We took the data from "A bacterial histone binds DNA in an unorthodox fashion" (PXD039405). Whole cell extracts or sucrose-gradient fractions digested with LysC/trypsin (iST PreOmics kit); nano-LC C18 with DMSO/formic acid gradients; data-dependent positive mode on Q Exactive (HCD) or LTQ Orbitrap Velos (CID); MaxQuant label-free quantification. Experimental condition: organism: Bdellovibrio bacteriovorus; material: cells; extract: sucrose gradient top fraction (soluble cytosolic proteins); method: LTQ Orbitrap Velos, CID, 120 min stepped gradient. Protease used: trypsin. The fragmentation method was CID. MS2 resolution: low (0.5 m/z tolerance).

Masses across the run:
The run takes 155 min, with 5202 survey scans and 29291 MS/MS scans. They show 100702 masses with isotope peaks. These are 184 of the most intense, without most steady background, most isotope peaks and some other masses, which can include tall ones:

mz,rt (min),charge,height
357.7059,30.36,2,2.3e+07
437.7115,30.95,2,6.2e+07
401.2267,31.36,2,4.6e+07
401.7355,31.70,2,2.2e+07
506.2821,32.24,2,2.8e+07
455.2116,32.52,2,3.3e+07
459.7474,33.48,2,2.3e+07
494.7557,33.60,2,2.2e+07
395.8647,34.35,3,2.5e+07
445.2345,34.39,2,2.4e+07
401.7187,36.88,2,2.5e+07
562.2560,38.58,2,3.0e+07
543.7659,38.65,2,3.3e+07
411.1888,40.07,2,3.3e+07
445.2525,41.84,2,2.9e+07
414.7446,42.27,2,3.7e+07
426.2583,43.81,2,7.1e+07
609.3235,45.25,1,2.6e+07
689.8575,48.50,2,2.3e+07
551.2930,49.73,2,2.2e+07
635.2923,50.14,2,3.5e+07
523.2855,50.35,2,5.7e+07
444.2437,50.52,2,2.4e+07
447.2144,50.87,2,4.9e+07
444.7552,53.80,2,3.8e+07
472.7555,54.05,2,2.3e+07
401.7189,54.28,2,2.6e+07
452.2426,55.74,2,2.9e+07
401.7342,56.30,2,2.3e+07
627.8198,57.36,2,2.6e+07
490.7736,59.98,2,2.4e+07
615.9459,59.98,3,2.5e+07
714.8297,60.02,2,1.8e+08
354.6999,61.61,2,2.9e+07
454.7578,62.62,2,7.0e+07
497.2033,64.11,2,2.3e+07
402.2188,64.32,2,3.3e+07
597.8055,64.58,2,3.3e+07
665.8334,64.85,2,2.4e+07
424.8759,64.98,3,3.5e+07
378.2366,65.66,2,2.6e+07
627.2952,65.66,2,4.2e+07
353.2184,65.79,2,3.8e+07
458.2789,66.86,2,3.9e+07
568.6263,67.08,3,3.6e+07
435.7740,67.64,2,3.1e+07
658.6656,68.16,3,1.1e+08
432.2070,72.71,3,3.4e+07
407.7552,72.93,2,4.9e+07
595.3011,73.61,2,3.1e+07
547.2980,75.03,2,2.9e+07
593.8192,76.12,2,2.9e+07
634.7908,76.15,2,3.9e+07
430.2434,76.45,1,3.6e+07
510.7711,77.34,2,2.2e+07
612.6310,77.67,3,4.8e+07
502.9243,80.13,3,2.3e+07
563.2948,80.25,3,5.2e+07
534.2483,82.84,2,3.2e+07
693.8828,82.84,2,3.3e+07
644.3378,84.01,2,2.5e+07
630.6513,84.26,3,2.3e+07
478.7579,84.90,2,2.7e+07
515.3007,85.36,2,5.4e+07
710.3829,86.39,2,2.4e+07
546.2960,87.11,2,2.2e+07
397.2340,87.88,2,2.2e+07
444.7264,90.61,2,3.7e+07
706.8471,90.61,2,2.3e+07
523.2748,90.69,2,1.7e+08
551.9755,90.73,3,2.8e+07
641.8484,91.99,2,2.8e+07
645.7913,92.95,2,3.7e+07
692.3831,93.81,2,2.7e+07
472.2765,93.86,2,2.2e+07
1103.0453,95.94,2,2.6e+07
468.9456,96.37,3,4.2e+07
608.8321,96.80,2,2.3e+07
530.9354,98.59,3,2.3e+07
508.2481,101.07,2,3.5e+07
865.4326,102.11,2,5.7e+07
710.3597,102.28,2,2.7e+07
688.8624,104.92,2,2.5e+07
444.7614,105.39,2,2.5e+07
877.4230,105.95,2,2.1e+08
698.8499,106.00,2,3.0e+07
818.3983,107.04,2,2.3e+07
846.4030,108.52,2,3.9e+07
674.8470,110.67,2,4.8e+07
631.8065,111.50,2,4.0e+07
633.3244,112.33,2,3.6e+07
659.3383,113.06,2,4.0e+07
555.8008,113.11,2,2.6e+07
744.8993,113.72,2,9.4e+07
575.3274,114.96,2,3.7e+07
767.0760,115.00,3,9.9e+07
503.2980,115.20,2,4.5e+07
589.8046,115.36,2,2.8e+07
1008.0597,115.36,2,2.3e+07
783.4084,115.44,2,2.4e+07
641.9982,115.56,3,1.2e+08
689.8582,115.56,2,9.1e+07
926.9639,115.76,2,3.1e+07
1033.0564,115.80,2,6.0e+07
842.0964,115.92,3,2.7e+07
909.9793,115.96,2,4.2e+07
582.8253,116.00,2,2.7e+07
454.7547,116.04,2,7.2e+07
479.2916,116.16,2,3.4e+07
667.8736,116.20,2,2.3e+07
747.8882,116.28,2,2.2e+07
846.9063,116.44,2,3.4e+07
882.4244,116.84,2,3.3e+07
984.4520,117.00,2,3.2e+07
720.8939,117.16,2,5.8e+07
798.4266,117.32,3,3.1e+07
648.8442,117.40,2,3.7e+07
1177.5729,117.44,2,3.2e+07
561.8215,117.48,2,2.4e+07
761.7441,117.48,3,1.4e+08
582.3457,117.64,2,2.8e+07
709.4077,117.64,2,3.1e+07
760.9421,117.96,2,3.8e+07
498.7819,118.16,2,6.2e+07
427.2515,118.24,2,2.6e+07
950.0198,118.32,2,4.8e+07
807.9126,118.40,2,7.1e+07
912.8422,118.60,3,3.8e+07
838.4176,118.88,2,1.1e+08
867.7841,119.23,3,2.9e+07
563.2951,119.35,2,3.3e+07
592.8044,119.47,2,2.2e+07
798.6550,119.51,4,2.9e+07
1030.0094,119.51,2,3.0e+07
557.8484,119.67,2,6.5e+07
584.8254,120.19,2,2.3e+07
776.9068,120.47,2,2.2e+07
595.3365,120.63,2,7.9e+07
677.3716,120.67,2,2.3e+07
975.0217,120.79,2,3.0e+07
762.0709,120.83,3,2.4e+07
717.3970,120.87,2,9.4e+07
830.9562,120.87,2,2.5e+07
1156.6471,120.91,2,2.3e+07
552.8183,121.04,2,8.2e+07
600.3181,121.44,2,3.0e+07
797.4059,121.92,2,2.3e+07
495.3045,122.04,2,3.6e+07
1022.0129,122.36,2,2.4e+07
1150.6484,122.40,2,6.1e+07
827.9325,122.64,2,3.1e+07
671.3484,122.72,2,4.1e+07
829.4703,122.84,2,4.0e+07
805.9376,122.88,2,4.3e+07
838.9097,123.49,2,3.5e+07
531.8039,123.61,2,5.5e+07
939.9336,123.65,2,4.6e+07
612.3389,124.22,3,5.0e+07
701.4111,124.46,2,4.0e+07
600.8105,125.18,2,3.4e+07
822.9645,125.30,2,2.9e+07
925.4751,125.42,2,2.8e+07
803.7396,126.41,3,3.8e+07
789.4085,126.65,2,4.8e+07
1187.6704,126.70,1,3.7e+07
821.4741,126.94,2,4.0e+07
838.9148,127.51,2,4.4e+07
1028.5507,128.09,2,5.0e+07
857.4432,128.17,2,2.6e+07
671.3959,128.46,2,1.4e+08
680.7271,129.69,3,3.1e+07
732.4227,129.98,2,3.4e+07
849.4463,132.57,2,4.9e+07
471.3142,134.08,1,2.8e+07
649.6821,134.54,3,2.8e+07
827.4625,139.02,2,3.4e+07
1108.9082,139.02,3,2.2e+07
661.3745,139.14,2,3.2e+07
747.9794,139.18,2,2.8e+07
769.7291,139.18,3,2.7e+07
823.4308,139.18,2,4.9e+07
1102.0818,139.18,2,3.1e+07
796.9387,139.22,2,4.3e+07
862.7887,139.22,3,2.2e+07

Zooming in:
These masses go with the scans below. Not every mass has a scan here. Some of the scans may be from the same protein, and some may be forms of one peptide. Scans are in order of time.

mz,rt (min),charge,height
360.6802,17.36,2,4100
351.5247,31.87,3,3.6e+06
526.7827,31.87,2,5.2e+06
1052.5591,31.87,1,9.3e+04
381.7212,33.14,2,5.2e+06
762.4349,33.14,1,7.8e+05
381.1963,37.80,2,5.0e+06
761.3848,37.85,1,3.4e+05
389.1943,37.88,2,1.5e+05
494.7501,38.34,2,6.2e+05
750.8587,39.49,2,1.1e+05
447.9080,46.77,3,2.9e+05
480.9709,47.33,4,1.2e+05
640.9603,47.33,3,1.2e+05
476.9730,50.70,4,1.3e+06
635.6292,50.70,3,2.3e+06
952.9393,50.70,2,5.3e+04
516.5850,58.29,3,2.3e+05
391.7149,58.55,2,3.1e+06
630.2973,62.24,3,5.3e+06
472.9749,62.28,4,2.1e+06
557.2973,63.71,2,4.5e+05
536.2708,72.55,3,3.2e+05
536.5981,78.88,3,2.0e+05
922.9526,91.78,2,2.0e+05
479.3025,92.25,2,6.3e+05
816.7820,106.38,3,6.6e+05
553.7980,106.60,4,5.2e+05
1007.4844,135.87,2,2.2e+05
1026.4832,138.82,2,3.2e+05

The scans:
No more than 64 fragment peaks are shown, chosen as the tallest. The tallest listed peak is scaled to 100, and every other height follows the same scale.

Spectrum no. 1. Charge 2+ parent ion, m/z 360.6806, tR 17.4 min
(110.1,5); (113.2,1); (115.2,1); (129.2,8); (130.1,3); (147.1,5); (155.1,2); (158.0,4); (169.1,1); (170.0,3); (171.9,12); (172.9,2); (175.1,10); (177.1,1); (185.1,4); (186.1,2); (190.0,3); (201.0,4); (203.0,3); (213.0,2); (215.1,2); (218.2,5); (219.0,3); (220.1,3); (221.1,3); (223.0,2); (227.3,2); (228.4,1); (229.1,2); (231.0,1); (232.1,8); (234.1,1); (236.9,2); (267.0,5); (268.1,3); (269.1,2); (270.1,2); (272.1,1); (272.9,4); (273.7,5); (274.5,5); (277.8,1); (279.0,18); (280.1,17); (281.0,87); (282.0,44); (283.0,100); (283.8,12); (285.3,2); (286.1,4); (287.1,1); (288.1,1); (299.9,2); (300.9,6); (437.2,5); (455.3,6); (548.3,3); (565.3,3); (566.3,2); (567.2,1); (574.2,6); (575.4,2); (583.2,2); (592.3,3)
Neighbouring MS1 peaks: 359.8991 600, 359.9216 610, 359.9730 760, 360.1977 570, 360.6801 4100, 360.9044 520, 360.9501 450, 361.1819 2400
Peak identities: y1 at 147.1; y5 at 455.3; y6 at 583.2; b5 at 437.2; b6 at 574.2; y1-H2O at 129.2; b6 iso1 at 575.4
Likeliest peptide: HQGGGHK
Match probability: 0.80
Runners-up: another sequence or form [0.20]

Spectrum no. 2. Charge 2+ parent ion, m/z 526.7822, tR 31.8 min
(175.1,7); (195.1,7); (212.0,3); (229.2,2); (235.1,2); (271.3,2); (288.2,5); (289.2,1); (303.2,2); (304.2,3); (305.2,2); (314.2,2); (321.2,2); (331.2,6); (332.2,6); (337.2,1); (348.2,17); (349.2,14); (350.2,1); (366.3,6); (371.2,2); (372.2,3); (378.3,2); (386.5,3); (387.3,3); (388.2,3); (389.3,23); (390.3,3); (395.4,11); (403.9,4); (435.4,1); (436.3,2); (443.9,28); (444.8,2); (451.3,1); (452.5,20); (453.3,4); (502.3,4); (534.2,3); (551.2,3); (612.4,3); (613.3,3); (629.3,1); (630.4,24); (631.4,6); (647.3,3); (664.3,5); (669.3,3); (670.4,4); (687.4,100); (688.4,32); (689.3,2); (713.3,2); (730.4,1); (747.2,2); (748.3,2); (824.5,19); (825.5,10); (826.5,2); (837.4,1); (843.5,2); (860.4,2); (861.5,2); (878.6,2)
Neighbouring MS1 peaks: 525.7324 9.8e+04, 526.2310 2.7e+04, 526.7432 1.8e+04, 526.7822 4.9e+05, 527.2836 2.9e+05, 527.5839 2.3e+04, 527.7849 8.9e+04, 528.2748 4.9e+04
Peak identities: y1 at 175.1; y2 at 288.2; y3 at 389.3; y4 at 502.3; y5 at 630.4; y6 at 687.4; y7 at 824.5; b2 at 229.2; b3 at 366.3; b5 at 551.2; b6 at 664.3; y3-H2O at 371.2; y3-NH3 at 372.2; y5-H2O at 612.4; y6-H2O at 669.3; y6-NH3 at 670.4; b2-NH3 at 212.0; b3-H2O at 348.2; b5-NH3 at 534.2; b6-NH3 at 647.3; y3 iso1 at 390.3; y5 iso1 at 631.4; y6 iso1 at 688.4; y7 iso1 at 825.5
Likeliest peptide: NNHGQITIR
Match probability: 0.99

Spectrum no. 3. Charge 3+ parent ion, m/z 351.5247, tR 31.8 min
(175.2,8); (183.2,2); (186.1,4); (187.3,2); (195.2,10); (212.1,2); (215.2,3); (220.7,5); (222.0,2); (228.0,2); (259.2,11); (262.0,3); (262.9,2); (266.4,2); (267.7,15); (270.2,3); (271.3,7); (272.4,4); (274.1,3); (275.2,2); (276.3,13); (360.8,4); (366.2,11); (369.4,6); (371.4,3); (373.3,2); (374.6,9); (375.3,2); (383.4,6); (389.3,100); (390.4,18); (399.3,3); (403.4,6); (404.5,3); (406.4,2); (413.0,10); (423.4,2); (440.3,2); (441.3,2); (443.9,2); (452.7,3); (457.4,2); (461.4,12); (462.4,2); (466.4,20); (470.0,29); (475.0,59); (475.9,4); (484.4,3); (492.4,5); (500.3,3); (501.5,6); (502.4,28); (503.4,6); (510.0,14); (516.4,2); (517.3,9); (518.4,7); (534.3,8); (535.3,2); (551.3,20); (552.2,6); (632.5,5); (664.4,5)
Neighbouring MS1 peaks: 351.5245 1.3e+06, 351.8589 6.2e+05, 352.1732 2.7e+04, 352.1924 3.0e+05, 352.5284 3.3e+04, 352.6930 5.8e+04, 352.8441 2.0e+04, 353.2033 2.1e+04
Same neutral mass as scan 2, at another charge and at about the same time. Shared peaks include that scan's b3, b5, b6, y1, y3 and y4.
Peak identities: y1 at 175.2; y3 at 389.3; y3²⁺ at 195.2; y4 at 502.4; y7²⁺ at 413.0; y8²⁺ at 470.0; b3 at 366.2; b5 at 551.3; b5²⁺ at 276.3; b6 at 664.4; b5-NH3 at 534.3; y3 iso1 at 390.4; y4 iso1 at 503.4; b5-NH3 iso1 at 535.3; b5 iso1 at 552.2
Likeliest peptide: NNHGQITIR
Match probability: 0.99

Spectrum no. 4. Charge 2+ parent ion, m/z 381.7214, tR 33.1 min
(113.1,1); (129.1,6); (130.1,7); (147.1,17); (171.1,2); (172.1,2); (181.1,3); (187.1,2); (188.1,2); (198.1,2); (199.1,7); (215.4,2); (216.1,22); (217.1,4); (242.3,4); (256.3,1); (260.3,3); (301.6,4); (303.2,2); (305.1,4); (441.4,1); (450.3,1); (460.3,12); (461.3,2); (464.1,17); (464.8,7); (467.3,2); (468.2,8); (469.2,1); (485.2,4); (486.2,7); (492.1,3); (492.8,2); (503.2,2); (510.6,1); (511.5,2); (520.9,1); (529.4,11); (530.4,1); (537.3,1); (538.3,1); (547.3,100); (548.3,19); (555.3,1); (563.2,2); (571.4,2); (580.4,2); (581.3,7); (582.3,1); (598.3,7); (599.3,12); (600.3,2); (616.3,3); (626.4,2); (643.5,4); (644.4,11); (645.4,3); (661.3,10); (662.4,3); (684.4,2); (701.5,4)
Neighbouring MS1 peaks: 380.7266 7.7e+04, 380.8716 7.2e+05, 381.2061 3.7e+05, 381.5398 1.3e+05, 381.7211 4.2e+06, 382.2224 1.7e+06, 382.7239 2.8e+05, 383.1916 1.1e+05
Peak identities: y1 at 147.1; y4 at 460.3; y5 at 547.3; y6 at 661.3; b2 at 216.1; b3 at 303.2; b5 at 503.2; b6 at 616.3; y1-H2O at 129.1; y1-NH3 at 130.1; y5-H2O at 529.4; y6-NH3 at 644.4; b2-NH3 at 199.1; b5-H2O at 485.2; b5-NH3 at 486.2; b6-H2O at 598.3; b6-NH3 at 599.3; y4 iso1 at 461.3; y5-H2O iso1 at 530.4; y5 iso1 at 548.3; b6-NH3 iso1 at 600.3; y6-NH3 iso1 at 645.4; y6 iso1 at 662.4
Likeliest peptide: TNSSIIK
Match probability: 0.95

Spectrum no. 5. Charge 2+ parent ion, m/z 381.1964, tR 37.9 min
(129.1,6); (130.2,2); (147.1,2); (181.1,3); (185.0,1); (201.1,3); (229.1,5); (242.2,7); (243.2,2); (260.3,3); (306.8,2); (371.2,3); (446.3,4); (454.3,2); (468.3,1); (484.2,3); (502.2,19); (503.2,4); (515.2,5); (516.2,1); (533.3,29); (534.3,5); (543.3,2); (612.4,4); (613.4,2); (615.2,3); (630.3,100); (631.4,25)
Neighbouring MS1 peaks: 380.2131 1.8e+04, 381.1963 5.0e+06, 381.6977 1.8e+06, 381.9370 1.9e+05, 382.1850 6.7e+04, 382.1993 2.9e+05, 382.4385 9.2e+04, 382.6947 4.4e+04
Peak identities: y1 at 147.1; y2 at 260.3; y4 at 446.3; y5 at 533.3; y6 at 630.3; b2 at 229.1; b5 at 502.2; b6 at 615.2; y1-H2O at 129.1; y2-H2O at 242.2; y3-H2O at 371.2; y5-H2O at 515.2; y6-H2O at 612.4; b5-H2O at 484.2; a2 at 201.1; b5 iso1 at 503.2; y5 iso1 at 534.3; y6 iso1 at 631.4
Likeliest peptide: MPSGELK
Match probability: 0.99

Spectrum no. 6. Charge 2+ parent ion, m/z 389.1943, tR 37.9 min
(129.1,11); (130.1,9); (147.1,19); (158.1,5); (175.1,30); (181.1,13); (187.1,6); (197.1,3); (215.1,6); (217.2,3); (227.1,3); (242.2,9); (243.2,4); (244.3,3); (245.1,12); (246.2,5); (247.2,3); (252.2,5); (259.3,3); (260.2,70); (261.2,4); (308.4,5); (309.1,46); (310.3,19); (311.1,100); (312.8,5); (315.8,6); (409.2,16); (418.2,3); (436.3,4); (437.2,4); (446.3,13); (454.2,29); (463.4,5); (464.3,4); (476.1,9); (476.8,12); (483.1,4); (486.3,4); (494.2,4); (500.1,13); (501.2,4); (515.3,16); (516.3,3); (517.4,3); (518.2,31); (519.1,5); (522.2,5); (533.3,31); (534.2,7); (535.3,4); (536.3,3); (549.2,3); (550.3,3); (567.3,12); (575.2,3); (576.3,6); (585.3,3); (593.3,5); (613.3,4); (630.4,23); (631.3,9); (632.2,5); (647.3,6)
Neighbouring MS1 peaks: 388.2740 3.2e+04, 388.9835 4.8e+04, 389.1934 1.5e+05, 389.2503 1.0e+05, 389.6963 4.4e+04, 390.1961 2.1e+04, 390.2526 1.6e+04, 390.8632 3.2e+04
Compared with scan 5, this peptide measures about 16.00 Da heavier. The peaks in common include that scan's y1, y2, y4, y5 and y6. Shifted by that mass: scan 5's b2 to 245.1, b5 to 518.2, b6 to 631.3.
Peak identities: y1 at 147.1; y2 at 260.2; y4 at 446.3; y5 at 533.3; y6 at 630.4; b2 at 245.1; b5 at 518.2; b6 at 631.3; y1-H2O at 129.1; y2-H2O at 242.2; y5-H2O at 515.3; b2-H2O at 227.1; b5-H2O at 500.1; a2 at 217.2; b5-H2O iso1 at 501.2; b5 iso1 at 519.1; y5 iso1 at 534.2
Likeliest peptide: M[+15.9949]PSGELK
Match probability: 0.99

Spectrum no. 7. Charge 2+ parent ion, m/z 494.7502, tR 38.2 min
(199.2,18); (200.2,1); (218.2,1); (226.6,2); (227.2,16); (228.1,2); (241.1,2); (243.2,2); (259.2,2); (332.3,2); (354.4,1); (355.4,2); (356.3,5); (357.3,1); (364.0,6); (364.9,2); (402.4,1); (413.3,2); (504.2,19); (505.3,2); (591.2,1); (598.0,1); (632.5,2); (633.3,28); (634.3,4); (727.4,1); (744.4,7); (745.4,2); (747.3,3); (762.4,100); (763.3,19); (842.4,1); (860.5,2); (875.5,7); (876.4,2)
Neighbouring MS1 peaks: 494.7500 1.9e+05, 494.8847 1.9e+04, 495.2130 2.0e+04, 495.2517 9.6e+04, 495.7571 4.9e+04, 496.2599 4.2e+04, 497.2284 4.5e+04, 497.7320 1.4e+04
Peak identities: y2 at 218.2; y3 at 332.3; y5 at 504.2; y6 at 633.3; y7 at 762.4; y8 at 875.5; b2 at 227.2; b3 at 356.3; b8 at 842.4; y7-H2O at 744.4; a2 at 199.2; b3 iso1 at 357.3; y5 iso1 at 505.3; y6 iso1 at 634.3; y7 iso1 at 763.3; y8 iso1 at 876.4
Likeliest peptide: LIEEGDNAK
Match probability: 0.50
Runners-up: LLEEGDNAK [0.50]

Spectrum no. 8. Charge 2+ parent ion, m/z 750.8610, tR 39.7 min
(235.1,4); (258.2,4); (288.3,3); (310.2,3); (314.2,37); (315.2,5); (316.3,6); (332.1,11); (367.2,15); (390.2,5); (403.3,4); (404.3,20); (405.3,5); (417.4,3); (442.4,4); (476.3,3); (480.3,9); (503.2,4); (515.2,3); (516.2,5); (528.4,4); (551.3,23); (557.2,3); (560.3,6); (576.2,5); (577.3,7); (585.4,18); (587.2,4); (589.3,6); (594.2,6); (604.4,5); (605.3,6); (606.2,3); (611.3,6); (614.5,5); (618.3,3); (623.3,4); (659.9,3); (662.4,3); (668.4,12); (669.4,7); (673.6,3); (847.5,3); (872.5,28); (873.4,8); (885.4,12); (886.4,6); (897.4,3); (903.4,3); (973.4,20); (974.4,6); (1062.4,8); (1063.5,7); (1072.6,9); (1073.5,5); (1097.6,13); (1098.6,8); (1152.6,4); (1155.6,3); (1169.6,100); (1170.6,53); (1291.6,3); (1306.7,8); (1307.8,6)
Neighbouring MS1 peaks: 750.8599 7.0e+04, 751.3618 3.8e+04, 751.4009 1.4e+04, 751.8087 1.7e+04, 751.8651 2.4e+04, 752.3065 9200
Peak identities: y3 at 404.3; y5 at 589.3; y7 at 872.5; y8 at 973.4; y9 at 1072.6; y10 at 1169.6; y10²⁺ at 585.4; y11 at 1306.7; b3 at 332.1; b5 at 528.4; b10 at 1097.6; y4-NH3 at 515.2; y10-NH3 at 1152.6; b3-H2O at 314.2; b6-H2O at 611.3; y3 iso1 at 405.3; y7 iso1 at 873.4; y8 iso1 at 974.4; y9 iso1 at 1073.5; b10 iso1 at 1098.6; y10 iso1 at 1170.6; y11 iso1 at 1307.8
Likeliest peptide: GHHPVTPWGQPC[+57.0215]K
Match probability: 0.99

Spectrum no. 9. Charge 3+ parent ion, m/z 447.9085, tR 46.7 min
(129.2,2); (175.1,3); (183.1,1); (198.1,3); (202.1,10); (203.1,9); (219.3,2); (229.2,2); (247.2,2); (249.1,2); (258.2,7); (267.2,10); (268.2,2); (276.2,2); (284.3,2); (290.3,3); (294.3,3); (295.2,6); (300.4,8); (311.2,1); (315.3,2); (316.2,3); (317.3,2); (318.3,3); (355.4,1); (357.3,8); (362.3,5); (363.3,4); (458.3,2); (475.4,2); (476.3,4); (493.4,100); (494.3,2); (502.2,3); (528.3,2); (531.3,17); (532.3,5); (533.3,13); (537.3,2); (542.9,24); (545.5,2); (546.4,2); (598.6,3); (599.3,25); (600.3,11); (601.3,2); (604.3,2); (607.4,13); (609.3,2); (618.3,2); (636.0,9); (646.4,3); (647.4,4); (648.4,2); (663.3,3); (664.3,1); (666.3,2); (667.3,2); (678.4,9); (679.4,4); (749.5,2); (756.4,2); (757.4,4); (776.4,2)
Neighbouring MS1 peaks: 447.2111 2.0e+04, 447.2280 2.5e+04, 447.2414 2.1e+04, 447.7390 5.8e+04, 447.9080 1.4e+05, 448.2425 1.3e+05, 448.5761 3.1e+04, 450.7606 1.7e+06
Peak identities: y7²⁺ at 357.3; y11²⁺ at 542.9; y13²⁺ at 636.0; b3 at 258.2; b8 at 757.4; b13²⁺ at 598.6
Likeliest peptide: ADAQAATQKPAAAK
Match probability: 0.40
Runners-up: VGHSLIAMEEKK [0.15]; another sequence or form [0.45]

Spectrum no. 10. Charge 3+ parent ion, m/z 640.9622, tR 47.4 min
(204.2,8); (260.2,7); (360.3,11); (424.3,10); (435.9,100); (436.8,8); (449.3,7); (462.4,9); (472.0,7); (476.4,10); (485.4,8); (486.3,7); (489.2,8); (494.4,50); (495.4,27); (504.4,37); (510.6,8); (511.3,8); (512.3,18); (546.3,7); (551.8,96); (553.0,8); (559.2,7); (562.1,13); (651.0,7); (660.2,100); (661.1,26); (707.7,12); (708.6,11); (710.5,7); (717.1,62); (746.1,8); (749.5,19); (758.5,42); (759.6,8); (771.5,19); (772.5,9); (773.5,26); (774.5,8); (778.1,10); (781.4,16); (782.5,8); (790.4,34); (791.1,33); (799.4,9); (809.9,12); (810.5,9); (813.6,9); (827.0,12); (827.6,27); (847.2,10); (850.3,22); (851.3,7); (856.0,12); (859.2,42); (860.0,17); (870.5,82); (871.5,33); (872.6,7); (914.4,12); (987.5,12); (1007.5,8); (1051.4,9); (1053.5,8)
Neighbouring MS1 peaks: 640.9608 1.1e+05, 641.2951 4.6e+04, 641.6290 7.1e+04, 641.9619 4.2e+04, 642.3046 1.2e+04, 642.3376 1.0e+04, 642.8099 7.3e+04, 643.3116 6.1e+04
Peak identities: y2 at 204.2; y4 at 360.3; y6 at 546.3; y9 at 773.5; y10 at 870.5; y10²⁺ at 435.9; y11 at 1007.5; y11²⁺ at 504.4; y12²⁺ at 562.1; y16²⁺ at 790.4; b7 at 799.4; b8 at 914.4; b9 at 1051.4; b16²⁺ at 809.9; y15²⁺ or b14²⁺ at 717.1; y17²⁺ or b17²⁺ at 859.2; y9 iso1 at 774.5; y10 iso1 at 871.5
Likeliest peptide: GM[+15.9949]HM[+15.9949]NPVDHPLGGGEGVGK
Match probability: 0.99

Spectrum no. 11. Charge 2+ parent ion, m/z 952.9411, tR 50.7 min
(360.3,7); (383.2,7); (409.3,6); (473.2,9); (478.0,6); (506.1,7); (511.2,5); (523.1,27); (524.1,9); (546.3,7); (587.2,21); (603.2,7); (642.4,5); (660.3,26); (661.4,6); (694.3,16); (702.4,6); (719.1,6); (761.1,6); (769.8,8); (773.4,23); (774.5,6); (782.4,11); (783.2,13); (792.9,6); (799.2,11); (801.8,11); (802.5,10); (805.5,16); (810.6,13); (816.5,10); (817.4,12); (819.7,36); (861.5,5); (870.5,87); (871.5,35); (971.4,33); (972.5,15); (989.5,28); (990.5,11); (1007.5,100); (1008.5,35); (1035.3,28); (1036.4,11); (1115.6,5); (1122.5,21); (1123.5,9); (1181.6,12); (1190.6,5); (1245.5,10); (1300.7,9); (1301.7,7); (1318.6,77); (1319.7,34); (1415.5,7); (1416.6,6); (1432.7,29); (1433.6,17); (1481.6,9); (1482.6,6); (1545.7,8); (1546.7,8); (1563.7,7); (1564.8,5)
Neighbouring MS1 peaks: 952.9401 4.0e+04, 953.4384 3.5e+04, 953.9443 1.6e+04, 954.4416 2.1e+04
Relative to scan 10, the neutral mass is about 16.00 Da lighter. Recurring here: scan 10's y4, y6, y9, y10 and y11. Moved by the same mass, divided by the ion's charge: that scan's b7 to 783.2, b9 to 1035.3, b16²⁺ to 801.8, y16²⁺ to 782.4.
Peak identities: y4 at 360.3; y6 at 546.3; y7 at 603.2; y8 at 660.3; y9 at 773.4; y10 at 870.5; y11 at 1007.5; y12 at 1122.5; y14 at 1318.6; y15 at 1432.7; y16 at 1563.7; y16²⁺ at 782.4; b4 at 473.2; b5 at 587.2; b7 at 783.2; b9 at 1035.3; b11 at 1245.5; b14 at 1416.6; b15 at 1545.7; b16²⁺ at 801.8; y8-H2O at 642.4; y11-H2O at 989.5; y14-H2O at 1300.7; y8 iso1 at 661.4; y9 iso1 at 774.5; y10 iso1 at 871.5; y11 iso1 at 1008.5; b9 iso1 at 1036.4; y12 iso1 at 1123.5; y14-H2O iso1 at 1301.7; y14 iso1 at 1319.7; y15 iso1 at 1433.6; y16 iso1 at 1564.8
Likeliest peptide: GM[+15.9949]HMNPVDHPLGGGEGVGK
Match probability: 0.98

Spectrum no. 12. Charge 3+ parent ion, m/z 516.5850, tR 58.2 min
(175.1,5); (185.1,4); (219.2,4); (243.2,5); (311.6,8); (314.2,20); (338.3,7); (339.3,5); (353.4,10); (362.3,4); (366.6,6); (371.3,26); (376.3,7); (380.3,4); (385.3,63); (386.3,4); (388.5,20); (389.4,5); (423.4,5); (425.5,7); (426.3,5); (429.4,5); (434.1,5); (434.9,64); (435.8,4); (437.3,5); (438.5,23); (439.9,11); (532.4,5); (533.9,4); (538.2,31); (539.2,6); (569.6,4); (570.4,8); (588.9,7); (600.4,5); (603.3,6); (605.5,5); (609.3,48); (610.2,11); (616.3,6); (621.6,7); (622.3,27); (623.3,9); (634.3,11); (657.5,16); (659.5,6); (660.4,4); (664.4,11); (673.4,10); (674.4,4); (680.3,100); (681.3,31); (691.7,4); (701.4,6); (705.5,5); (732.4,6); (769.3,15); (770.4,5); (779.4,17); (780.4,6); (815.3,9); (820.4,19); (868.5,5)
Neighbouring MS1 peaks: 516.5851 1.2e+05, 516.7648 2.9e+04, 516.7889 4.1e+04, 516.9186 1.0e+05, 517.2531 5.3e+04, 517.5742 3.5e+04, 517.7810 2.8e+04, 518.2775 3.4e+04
Peak identities: y1 at 175.1; y4 at 538.2; y5 at 609.3; y6 at 680.3; y7 at 779.4; y9²⁺ at 532.4; y10²⁺ at 588.9; y11²⁺ at 657.5; b5 at 622.3; b6 at 769.3; b6²⁺ at 385.3; b7 at 868.5; b7²⁺ at 434.9; b8³⁺ at 314.2; b10²⁺ at 570.4; y4 iso1 at 539.2; y5 iso1 at 610.2; b5 iso1 at 623.3; y6 iso1 at 681.3; b6 iso1 at 770.4; y7 iso1 at 780.4
Likeliest peptide: M[+15.9949]SHLHFVAAEAYR
Match probability: 0.99

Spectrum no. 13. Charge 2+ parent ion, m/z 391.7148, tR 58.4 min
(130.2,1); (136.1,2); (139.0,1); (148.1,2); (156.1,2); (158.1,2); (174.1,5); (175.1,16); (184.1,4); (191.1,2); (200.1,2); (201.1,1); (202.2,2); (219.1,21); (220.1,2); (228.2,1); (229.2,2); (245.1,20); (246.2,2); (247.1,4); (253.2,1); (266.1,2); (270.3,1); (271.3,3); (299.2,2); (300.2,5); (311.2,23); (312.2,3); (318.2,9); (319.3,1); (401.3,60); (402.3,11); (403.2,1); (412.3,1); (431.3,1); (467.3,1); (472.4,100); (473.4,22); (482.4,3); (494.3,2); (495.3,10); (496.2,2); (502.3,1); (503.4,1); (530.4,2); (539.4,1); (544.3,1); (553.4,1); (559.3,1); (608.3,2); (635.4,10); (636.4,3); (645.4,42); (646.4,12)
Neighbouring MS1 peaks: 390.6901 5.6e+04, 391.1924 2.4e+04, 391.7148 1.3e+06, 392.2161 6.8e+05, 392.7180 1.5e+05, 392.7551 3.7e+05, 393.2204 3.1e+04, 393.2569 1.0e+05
Peak identities: none made
Likeliest peptide: unidentified

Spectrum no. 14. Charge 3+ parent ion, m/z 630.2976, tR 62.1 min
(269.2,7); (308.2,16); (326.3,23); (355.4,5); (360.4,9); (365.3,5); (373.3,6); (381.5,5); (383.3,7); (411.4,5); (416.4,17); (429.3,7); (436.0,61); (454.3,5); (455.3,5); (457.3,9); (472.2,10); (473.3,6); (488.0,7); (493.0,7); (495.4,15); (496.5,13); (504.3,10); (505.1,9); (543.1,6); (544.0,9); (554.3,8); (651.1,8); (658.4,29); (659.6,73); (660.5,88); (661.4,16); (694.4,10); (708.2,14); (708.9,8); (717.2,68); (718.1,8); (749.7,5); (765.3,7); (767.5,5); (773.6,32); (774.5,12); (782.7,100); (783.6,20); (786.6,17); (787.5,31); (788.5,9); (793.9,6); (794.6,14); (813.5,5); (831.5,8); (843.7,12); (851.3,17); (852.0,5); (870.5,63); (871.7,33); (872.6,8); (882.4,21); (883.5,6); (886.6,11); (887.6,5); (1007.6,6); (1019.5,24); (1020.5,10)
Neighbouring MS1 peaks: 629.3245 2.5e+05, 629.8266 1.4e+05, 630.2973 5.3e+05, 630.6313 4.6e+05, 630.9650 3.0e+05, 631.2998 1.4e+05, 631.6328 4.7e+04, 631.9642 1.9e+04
Against scan 11, the neutral mass is about 16.00 Da lighter. Shared peaks include that scan's y4, y8, y9, y10, y11 and y16²⁺. Moved by the same mass, divided by the ion's charge: scan 11's b4 to 457.3, b7 to 767.5, b9 to 1019.5, b16²⁺ to 793.9.
Peak identities: y4 at 360.4; y8 at 660.5; y9 at 773.6; y10 at 870.5; y10²⁺ at 436.0; y11 at 1007.6; y11²⁺ at 504.3; y14²⁺ at 659.6; y15²⁺ at 717.2; y16²⁺ at 782.7; y17²⁺ at 851.3; b3 at 326.3; b4 at 457.3; b7 at 767.5; b8 at 882.4; b9 at 1019.5; b15²⁺ at 765.3; b16²⁺ at 793.9; b17²⁺ at 843.7; y11-H2O²⁺ at 495.4; b3-H2O at 308.2; b5-NH3 at 554.3; a4 at 429.3; y8 iso1 at 661.4; y9 iso1 at 774.5; y10 iso1 at 871.7; b8 iso1 at 883.5; b9 iso1 at 1020.5
Likeliest peptide: GMHMNPVDHPLGGGEGVGK
Match probability: 0.99

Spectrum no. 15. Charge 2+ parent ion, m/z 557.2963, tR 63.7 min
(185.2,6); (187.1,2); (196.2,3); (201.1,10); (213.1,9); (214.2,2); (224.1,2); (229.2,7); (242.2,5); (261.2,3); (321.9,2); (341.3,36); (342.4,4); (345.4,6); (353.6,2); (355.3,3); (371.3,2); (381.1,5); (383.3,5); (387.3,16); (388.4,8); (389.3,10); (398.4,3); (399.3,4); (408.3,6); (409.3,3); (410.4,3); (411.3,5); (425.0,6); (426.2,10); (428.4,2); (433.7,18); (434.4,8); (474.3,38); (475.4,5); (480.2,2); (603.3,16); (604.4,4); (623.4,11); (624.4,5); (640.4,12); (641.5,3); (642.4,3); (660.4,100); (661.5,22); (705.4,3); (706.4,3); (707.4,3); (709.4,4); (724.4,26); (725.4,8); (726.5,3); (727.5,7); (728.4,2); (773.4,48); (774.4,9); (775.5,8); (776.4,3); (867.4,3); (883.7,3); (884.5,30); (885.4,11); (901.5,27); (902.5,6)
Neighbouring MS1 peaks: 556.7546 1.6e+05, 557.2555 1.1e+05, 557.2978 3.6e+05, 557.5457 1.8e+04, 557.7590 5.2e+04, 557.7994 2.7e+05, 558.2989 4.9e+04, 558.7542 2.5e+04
Peak identities: y3 at 387.3; y4 at 474.3; y5 at 603.3; y6 at 660.4; y7 at 773.4; y8 at 901.5; b2 at 213.1; b3 at 341.3; b6 at 640.4; b7 at 727.5; y6-H2O at 642.4; y8-NH3 at 884.5; b6-NH3 at 623.4; b7-H2O at 709.4; a2 at 185.2; y4 iso1 at 475.4; y5 iso1 at 604.4; b6-NH3 iso1 at 624.4; b6 iso1 at 641.5; y6 iso1 at 661.5; b7 iso1 at 728.4; y7 iso1 at 774.4; y8-NH3 iso1 at 885.4; y8 iso1 at 902.5
Likeliest peptide: VIQLGESPDR
Match probability: 0.99

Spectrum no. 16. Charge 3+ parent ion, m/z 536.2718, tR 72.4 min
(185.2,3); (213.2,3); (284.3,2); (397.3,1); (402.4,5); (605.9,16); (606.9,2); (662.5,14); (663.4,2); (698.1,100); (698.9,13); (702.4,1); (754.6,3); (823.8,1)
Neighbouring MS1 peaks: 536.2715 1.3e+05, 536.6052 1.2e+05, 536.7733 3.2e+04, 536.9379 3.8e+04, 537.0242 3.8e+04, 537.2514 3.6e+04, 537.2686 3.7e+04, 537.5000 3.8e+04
Peak identities: y6²⁺ at 402.4; y9²⁺ at 605.9; y10²⁺ at 662.5; y11²⁺ at 698.1; y12²⁺ at 754.6; b2 at 213.2; b3 at 284.3; b4 at 397.3; a2 at 185.2
Likeliest peptide: VIAIEYDPNRTC[+57.0215]R
Match probability: 0.90

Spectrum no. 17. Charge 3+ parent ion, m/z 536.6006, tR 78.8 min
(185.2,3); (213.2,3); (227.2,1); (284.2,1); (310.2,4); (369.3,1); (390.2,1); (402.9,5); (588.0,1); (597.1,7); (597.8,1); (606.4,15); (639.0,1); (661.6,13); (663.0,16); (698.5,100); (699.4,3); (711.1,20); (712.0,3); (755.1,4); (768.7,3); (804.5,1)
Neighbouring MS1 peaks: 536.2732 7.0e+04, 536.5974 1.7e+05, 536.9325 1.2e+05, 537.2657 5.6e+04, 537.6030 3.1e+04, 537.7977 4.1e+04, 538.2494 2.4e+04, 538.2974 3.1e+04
Relative to scan 16, this peptide measures about 0.99 Da heavier. The peaks in common include scan 16's b2, b3, y9²⁺, y10²⁺ and y11²⁺.
Peak identities: y9²⁺ at 606.4; y10²⁺ at 663.0; y11²⁺ at 698.5; y12²⁺ at 755.1; b2 at 213.2; b3 at 284.2; a2 at 185.2
Likeliest peptide: VIAIEYDPN[+0.9840]RTC[+57.0215]R
Match probability: 0.85
Runners-up: another sequence or form [0.15]

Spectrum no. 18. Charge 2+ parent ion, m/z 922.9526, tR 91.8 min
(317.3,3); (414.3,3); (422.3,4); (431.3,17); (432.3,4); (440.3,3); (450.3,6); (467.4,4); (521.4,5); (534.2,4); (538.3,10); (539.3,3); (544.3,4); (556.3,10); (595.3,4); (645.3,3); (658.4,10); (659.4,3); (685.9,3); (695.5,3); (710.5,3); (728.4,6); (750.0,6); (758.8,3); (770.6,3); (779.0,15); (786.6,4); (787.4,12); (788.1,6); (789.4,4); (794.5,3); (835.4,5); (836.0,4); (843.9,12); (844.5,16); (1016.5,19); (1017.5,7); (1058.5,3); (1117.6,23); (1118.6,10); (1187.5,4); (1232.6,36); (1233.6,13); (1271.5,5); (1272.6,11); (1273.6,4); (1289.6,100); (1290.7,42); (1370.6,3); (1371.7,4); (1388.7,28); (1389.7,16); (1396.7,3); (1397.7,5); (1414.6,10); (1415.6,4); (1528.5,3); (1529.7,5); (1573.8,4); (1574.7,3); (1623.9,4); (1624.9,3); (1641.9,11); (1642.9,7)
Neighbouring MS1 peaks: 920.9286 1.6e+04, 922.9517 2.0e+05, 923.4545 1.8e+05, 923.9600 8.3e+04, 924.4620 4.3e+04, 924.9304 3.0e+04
Peak identities: y3 at 317.3; y4 at 431.3; y5 at 544.3; y6 at 658.4; y7 at 787.4; y9 at 1016.5; y10 at 1117.6; y11 at 1232.6; y12 at 1289.6; y12²⁺ at 645.3; y13 at 1388.7; y15 at 1573.8; y16²⁺ at 843.9; b6 at 556.3; b8 at 728.4; b11 at 1058.5; b12 at 1187.5; b14 at 1414.6; b16 at 1641.9; y4-NH3 at 414.3; y12-NH3 at 1272.6; y13-H2O at 1370.6; y13-NH3 at 1371.7; y13-H2O²⁺ at 685.9; b5-NH3 at 440.3; b6-H2O at 538.3; b7-H2O at 595.3; b8-H2O at 710.5; b14-H2O at 1396.7; b14-NH3 at 1397.7; b16-H2O at 1623.9; y4 iso1 at 432.3; y6 iso1 at 659.4; y9 iso1 at 1017.5; y10 iso1 at 1118.6; y11 iso1 at 1233.6; y12 iso1 at 1290.7; y13 iso1 at 1389.7; b14 iso1 at 1415.6; y15 iso1 at 1574.7; b16 iso1 at 1642.9
Likeliest peptide: ASIGQVGN[+0.9840]TDNENINLGK
Match probability: 0.90
Runners-up: ASIGQVGNTDN[+0.9840]ENINLGK [0.05]

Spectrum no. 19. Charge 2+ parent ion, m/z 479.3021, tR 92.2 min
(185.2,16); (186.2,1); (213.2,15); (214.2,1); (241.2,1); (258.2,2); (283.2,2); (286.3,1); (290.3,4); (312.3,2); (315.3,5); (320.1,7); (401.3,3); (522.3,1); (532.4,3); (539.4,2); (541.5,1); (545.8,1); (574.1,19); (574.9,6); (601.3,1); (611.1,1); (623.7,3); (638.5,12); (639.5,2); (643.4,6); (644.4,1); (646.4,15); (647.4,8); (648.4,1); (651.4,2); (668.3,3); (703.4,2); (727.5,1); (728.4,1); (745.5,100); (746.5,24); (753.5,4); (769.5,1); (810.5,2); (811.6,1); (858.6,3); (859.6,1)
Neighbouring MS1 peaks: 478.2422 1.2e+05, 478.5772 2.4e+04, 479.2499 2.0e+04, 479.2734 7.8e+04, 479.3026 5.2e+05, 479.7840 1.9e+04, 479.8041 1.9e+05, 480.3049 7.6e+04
Peak identities: none made
Likeliest peptide: none found

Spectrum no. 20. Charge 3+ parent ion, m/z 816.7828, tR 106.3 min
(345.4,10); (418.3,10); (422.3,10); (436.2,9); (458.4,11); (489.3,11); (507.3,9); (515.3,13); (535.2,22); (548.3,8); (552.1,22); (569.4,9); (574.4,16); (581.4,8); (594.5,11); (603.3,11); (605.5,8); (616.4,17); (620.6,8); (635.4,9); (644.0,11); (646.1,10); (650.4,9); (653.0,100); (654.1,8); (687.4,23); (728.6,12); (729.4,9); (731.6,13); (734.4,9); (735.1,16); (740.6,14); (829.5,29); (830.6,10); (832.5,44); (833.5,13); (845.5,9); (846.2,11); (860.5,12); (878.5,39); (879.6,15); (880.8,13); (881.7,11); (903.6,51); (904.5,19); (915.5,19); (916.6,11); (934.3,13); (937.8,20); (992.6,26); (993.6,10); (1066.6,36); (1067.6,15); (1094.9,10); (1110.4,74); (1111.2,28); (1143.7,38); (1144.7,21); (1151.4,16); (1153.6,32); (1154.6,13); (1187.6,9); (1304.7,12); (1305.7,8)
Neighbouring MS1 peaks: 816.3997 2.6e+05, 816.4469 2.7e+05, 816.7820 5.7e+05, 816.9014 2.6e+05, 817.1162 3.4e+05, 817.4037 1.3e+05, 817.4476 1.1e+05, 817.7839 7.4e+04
Peak identities: none made
Likeliest peptide: no peptide assigned

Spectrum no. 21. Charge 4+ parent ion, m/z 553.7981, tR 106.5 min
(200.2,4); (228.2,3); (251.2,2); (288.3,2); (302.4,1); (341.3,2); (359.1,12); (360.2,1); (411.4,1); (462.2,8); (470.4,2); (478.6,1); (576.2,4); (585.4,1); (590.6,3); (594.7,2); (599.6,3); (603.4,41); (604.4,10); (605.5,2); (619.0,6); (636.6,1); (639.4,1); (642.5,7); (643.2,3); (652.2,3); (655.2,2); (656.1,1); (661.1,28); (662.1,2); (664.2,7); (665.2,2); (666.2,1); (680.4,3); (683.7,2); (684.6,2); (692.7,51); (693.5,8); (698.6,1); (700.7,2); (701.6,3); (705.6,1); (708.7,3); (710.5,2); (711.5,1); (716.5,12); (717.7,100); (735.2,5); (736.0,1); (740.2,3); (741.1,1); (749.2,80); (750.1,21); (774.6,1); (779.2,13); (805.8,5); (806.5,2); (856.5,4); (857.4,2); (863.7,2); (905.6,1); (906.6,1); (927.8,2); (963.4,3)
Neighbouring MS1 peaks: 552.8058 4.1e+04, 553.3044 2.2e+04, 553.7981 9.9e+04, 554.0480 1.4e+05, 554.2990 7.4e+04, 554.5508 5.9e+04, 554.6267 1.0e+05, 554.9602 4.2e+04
Peak identities: y2 at 288.3; y5 at 603.4; y6 at 716.5; b12²⁺ at 599.6; b13²⁺ at 664.2; b14²⁺ at 692.7; b15²⁺ at 749.2; y3-H2O at 341.3; y4-H2O at 470.4; y3 or y6²⁺ at 359.1; y5 iso1 at 604.4
Likeliest peptide: IPIAHLHGGEATEGLIDEAIR
Match probability: 0.99

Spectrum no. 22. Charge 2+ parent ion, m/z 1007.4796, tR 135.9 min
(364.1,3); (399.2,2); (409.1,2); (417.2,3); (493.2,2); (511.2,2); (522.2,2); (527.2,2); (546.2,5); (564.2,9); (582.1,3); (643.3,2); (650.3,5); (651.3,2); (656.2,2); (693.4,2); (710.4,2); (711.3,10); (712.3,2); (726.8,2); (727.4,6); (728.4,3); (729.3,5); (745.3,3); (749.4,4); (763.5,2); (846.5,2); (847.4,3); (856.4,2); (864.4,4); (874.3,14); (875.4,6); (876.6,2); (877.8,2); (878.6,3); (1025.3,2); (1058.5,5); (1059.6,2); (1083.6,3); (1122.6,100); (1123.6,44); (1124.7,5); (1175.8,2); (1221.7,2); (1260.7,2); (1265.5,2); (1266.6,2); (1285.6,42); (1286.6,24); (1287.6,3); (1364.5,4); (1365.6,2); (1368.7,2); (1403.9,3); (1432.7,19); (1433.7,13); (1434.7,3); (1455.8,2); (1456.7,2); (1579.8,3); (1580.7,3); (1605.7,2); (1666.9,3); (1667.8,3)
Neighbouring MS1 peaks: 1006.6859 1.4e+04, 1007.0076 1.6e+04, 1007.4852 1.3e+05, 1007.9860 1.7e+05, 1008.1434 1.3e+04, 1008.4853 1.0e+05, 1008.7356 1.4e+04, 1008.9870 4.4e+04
Peak identities: y3 at 409.1; y4 at 522.2; y5 at 650.3; y6 at 749.4; y7 at 878.6; y9 at 1122.6; y10 at 1285.6; y11 at 1432.7; y12 at 1579.8; y13 at 1666.9; b5 at 582.1; b6 at 729.3; b10 at 1265.5; b11 at 1364.5; b4-H2O at 417.2; b5-H2O at 564.2; b6-H2O at 711.3; b7-H2O at 874.3; a7 at 864.4; y5 iso1 at 651.3; y9 iso1 at 1123.6; y10 iso1 at 1286.6; b11 iso1 at 1365.6; y11 iso1 at 1433.7; y12 iso1 at 1580.7; y13 iso1 at 1667.8
Likeliest peptide: EAFSFFYPFEVQIM[+15.9949]DK
Match probability: 0.90

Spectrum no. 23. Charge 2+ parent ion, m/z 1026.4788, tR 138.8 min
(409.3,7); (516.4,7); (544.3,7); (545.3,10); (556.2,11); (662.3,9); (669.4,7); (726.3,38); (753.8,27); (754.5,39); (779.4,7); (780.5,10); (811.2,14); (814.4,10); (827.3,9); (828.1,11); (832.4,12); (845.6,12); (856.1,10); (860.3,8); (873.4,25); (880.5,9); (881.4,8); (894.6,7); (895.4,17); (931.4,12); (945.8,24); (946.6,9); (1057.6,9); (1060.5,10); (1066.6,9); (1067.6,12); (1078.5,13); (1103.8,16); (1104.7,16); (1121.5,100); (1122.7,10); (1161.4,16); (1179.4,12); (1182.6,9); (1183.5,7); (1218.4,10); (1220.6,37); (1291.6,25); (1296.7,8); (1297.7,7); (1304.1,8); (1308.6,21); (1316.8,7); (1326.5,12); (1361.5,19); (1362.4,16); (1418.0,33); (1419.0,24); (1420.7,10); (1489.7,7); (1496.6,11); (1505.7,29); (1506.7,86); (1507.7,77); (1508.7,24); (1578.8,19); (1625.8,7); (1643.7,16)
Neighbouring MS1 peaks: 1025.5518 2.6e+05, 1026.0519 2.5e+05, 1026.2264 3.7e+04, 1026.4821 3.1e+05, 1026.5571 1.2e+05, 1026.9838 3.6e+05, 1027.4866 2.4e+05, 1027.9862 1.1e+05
Peak identities: y3 at 409.3; y4 at 556.2; y5 at 669.4; y6 at 726.3; y7 at 873.4; y9 at 1121.5; y10 at 1220.6; y11 at 1291.6; y12 at 1420.7; y13 at 1507.7; y13²⁺ at 754.5; y14 at 1578.8; b6 at 545.3; b9 at 832.4; b10 at 931.4; b11 at 1078.5; b12 at 1179.4; b13 at 1326.5; b15 at 1496.6; b16 at 1643.7; y13-H2O at 1489.7; b9-H2O at 814.4; b11-H2O at 1060.5; b12-H2O at 1161.4; b13-H2O at 1308.6; b16-H2O at 1625.8; y9 iso1 at 1122.7; y13 iso1 at 1508.7
Likeliest peptide: DDGSVASEAVFTFGLFDM[+15.9949]K
Match probability: 0.90

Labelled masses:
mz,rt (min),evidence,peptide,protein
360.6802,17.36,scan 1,HQGGGHK (uncertain),"rplB, if the peptide is right"
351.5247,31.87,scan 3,NNHGQITIR,rplB
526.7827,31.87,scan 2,NNHGQITIR,rplB
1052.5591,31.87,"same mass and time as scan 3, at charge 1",NNHGQITIR,rplB
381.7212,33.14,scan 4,TNSSIIK,rplB
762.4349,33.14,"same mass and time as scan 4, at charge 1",TNSSIIK,rplB
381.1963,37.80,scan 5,MPSGELK,rplB
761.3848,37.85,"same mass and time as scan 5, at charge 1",MPSGELK,rplB
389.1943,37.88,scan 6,M[+15.9949]PSGELK,rplB
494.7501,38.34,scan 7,LIEEGDNAK (I or L uncertain),TIGR04552 family protein (Q6MM05)
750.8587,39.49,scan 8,GHHPVTPWGQPC[+57.0215]K,rplB
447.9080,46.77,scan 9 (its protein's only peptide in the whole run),ADAQAATQKPAAAK (only a guess),"Uncharacterized protein (A0A1Z3N5F1), if the peptide is right (rests on one peptide)"
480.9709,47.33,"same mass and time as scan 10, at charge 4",GM[+15.9949]HM[+15.9949]NPVDHPLGGGEGVGK,rplB
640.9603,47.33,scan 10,GM[+15.9949]HM[+15.9949]NPVDHPLGGGEGVGK,rplB
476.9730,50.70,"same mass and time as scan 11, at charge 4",GM[+15.9949]HMNPVDHPLGGGEGVGK,rplB
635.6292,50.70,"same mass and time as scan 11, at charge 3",GM[+15.9949]HMNPVDHPLGGGEGVGK,rplB
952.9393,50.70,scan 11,GM[+15.9949]HMNPVDHPLGGGEGVGK,rplB
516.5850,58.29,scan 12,M[+15.9949]SHLHFVAAEAYR,neuC
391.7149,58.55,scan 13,unassigned,-
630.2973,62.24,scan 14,GMHMNPVDHPLGGGEGVGK,rplB
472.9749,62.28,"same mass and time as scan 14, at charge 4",GMHMNPVDHPLGGGEGVGK,rplB
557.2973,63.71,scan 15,VIQLGESPDR,neuC
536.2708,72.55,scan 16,VIAIEYDPNRTC[+57.0215]R,rplB
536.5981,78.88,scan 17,VIAIEYDPN[+0.9840]RTC[+57.0215]R,rplB
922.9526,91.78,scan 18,ASIGQVGN[+0.9840]TDNENINLGK (site uncertain),rplB
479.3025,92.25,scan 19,unassigned,-
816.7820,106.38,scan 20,unassigned,-
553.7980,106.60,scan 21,IPIAHLHGGEATEGLIDEAIR,neuC
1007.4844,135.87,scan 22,EAFSFFYPFEVQIM[+15.9949]DK,TIGR04552 family protein (Q6MM05)
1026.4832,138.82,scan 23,DDGSVASEAVFTFGLFDM[+15.9949]K,Thioesterase (Q6MIP9)

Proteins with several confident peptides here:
- Scans 2, 3, 4, 5, 6, 8, 10, 11, 14, 16, 17 and 18: 7 peptides of Large ribosomal subunit protein uL2 (rplB, Q6MJ17). These scans cover residues 44-52, 78-90, 176-182, 190-207, 222-253 and 263-269 of its 272 residues. Scan 1 may belong here too.
- Scans 7 and 22: 2 peptides of TIGR04552 family protein (Bd1843, Q6MM05). These scans cover residues 276-284 and 317-332 of its 365 residues.
- Scans 12, 15 and 21: 3 peptides of Putative UDP-N-acetylglucosamine-2-epimerase NeuC (neuC, Q6MMF3). These scans cover residues 120-140, 146-158 and 161-170 of its 390 residues.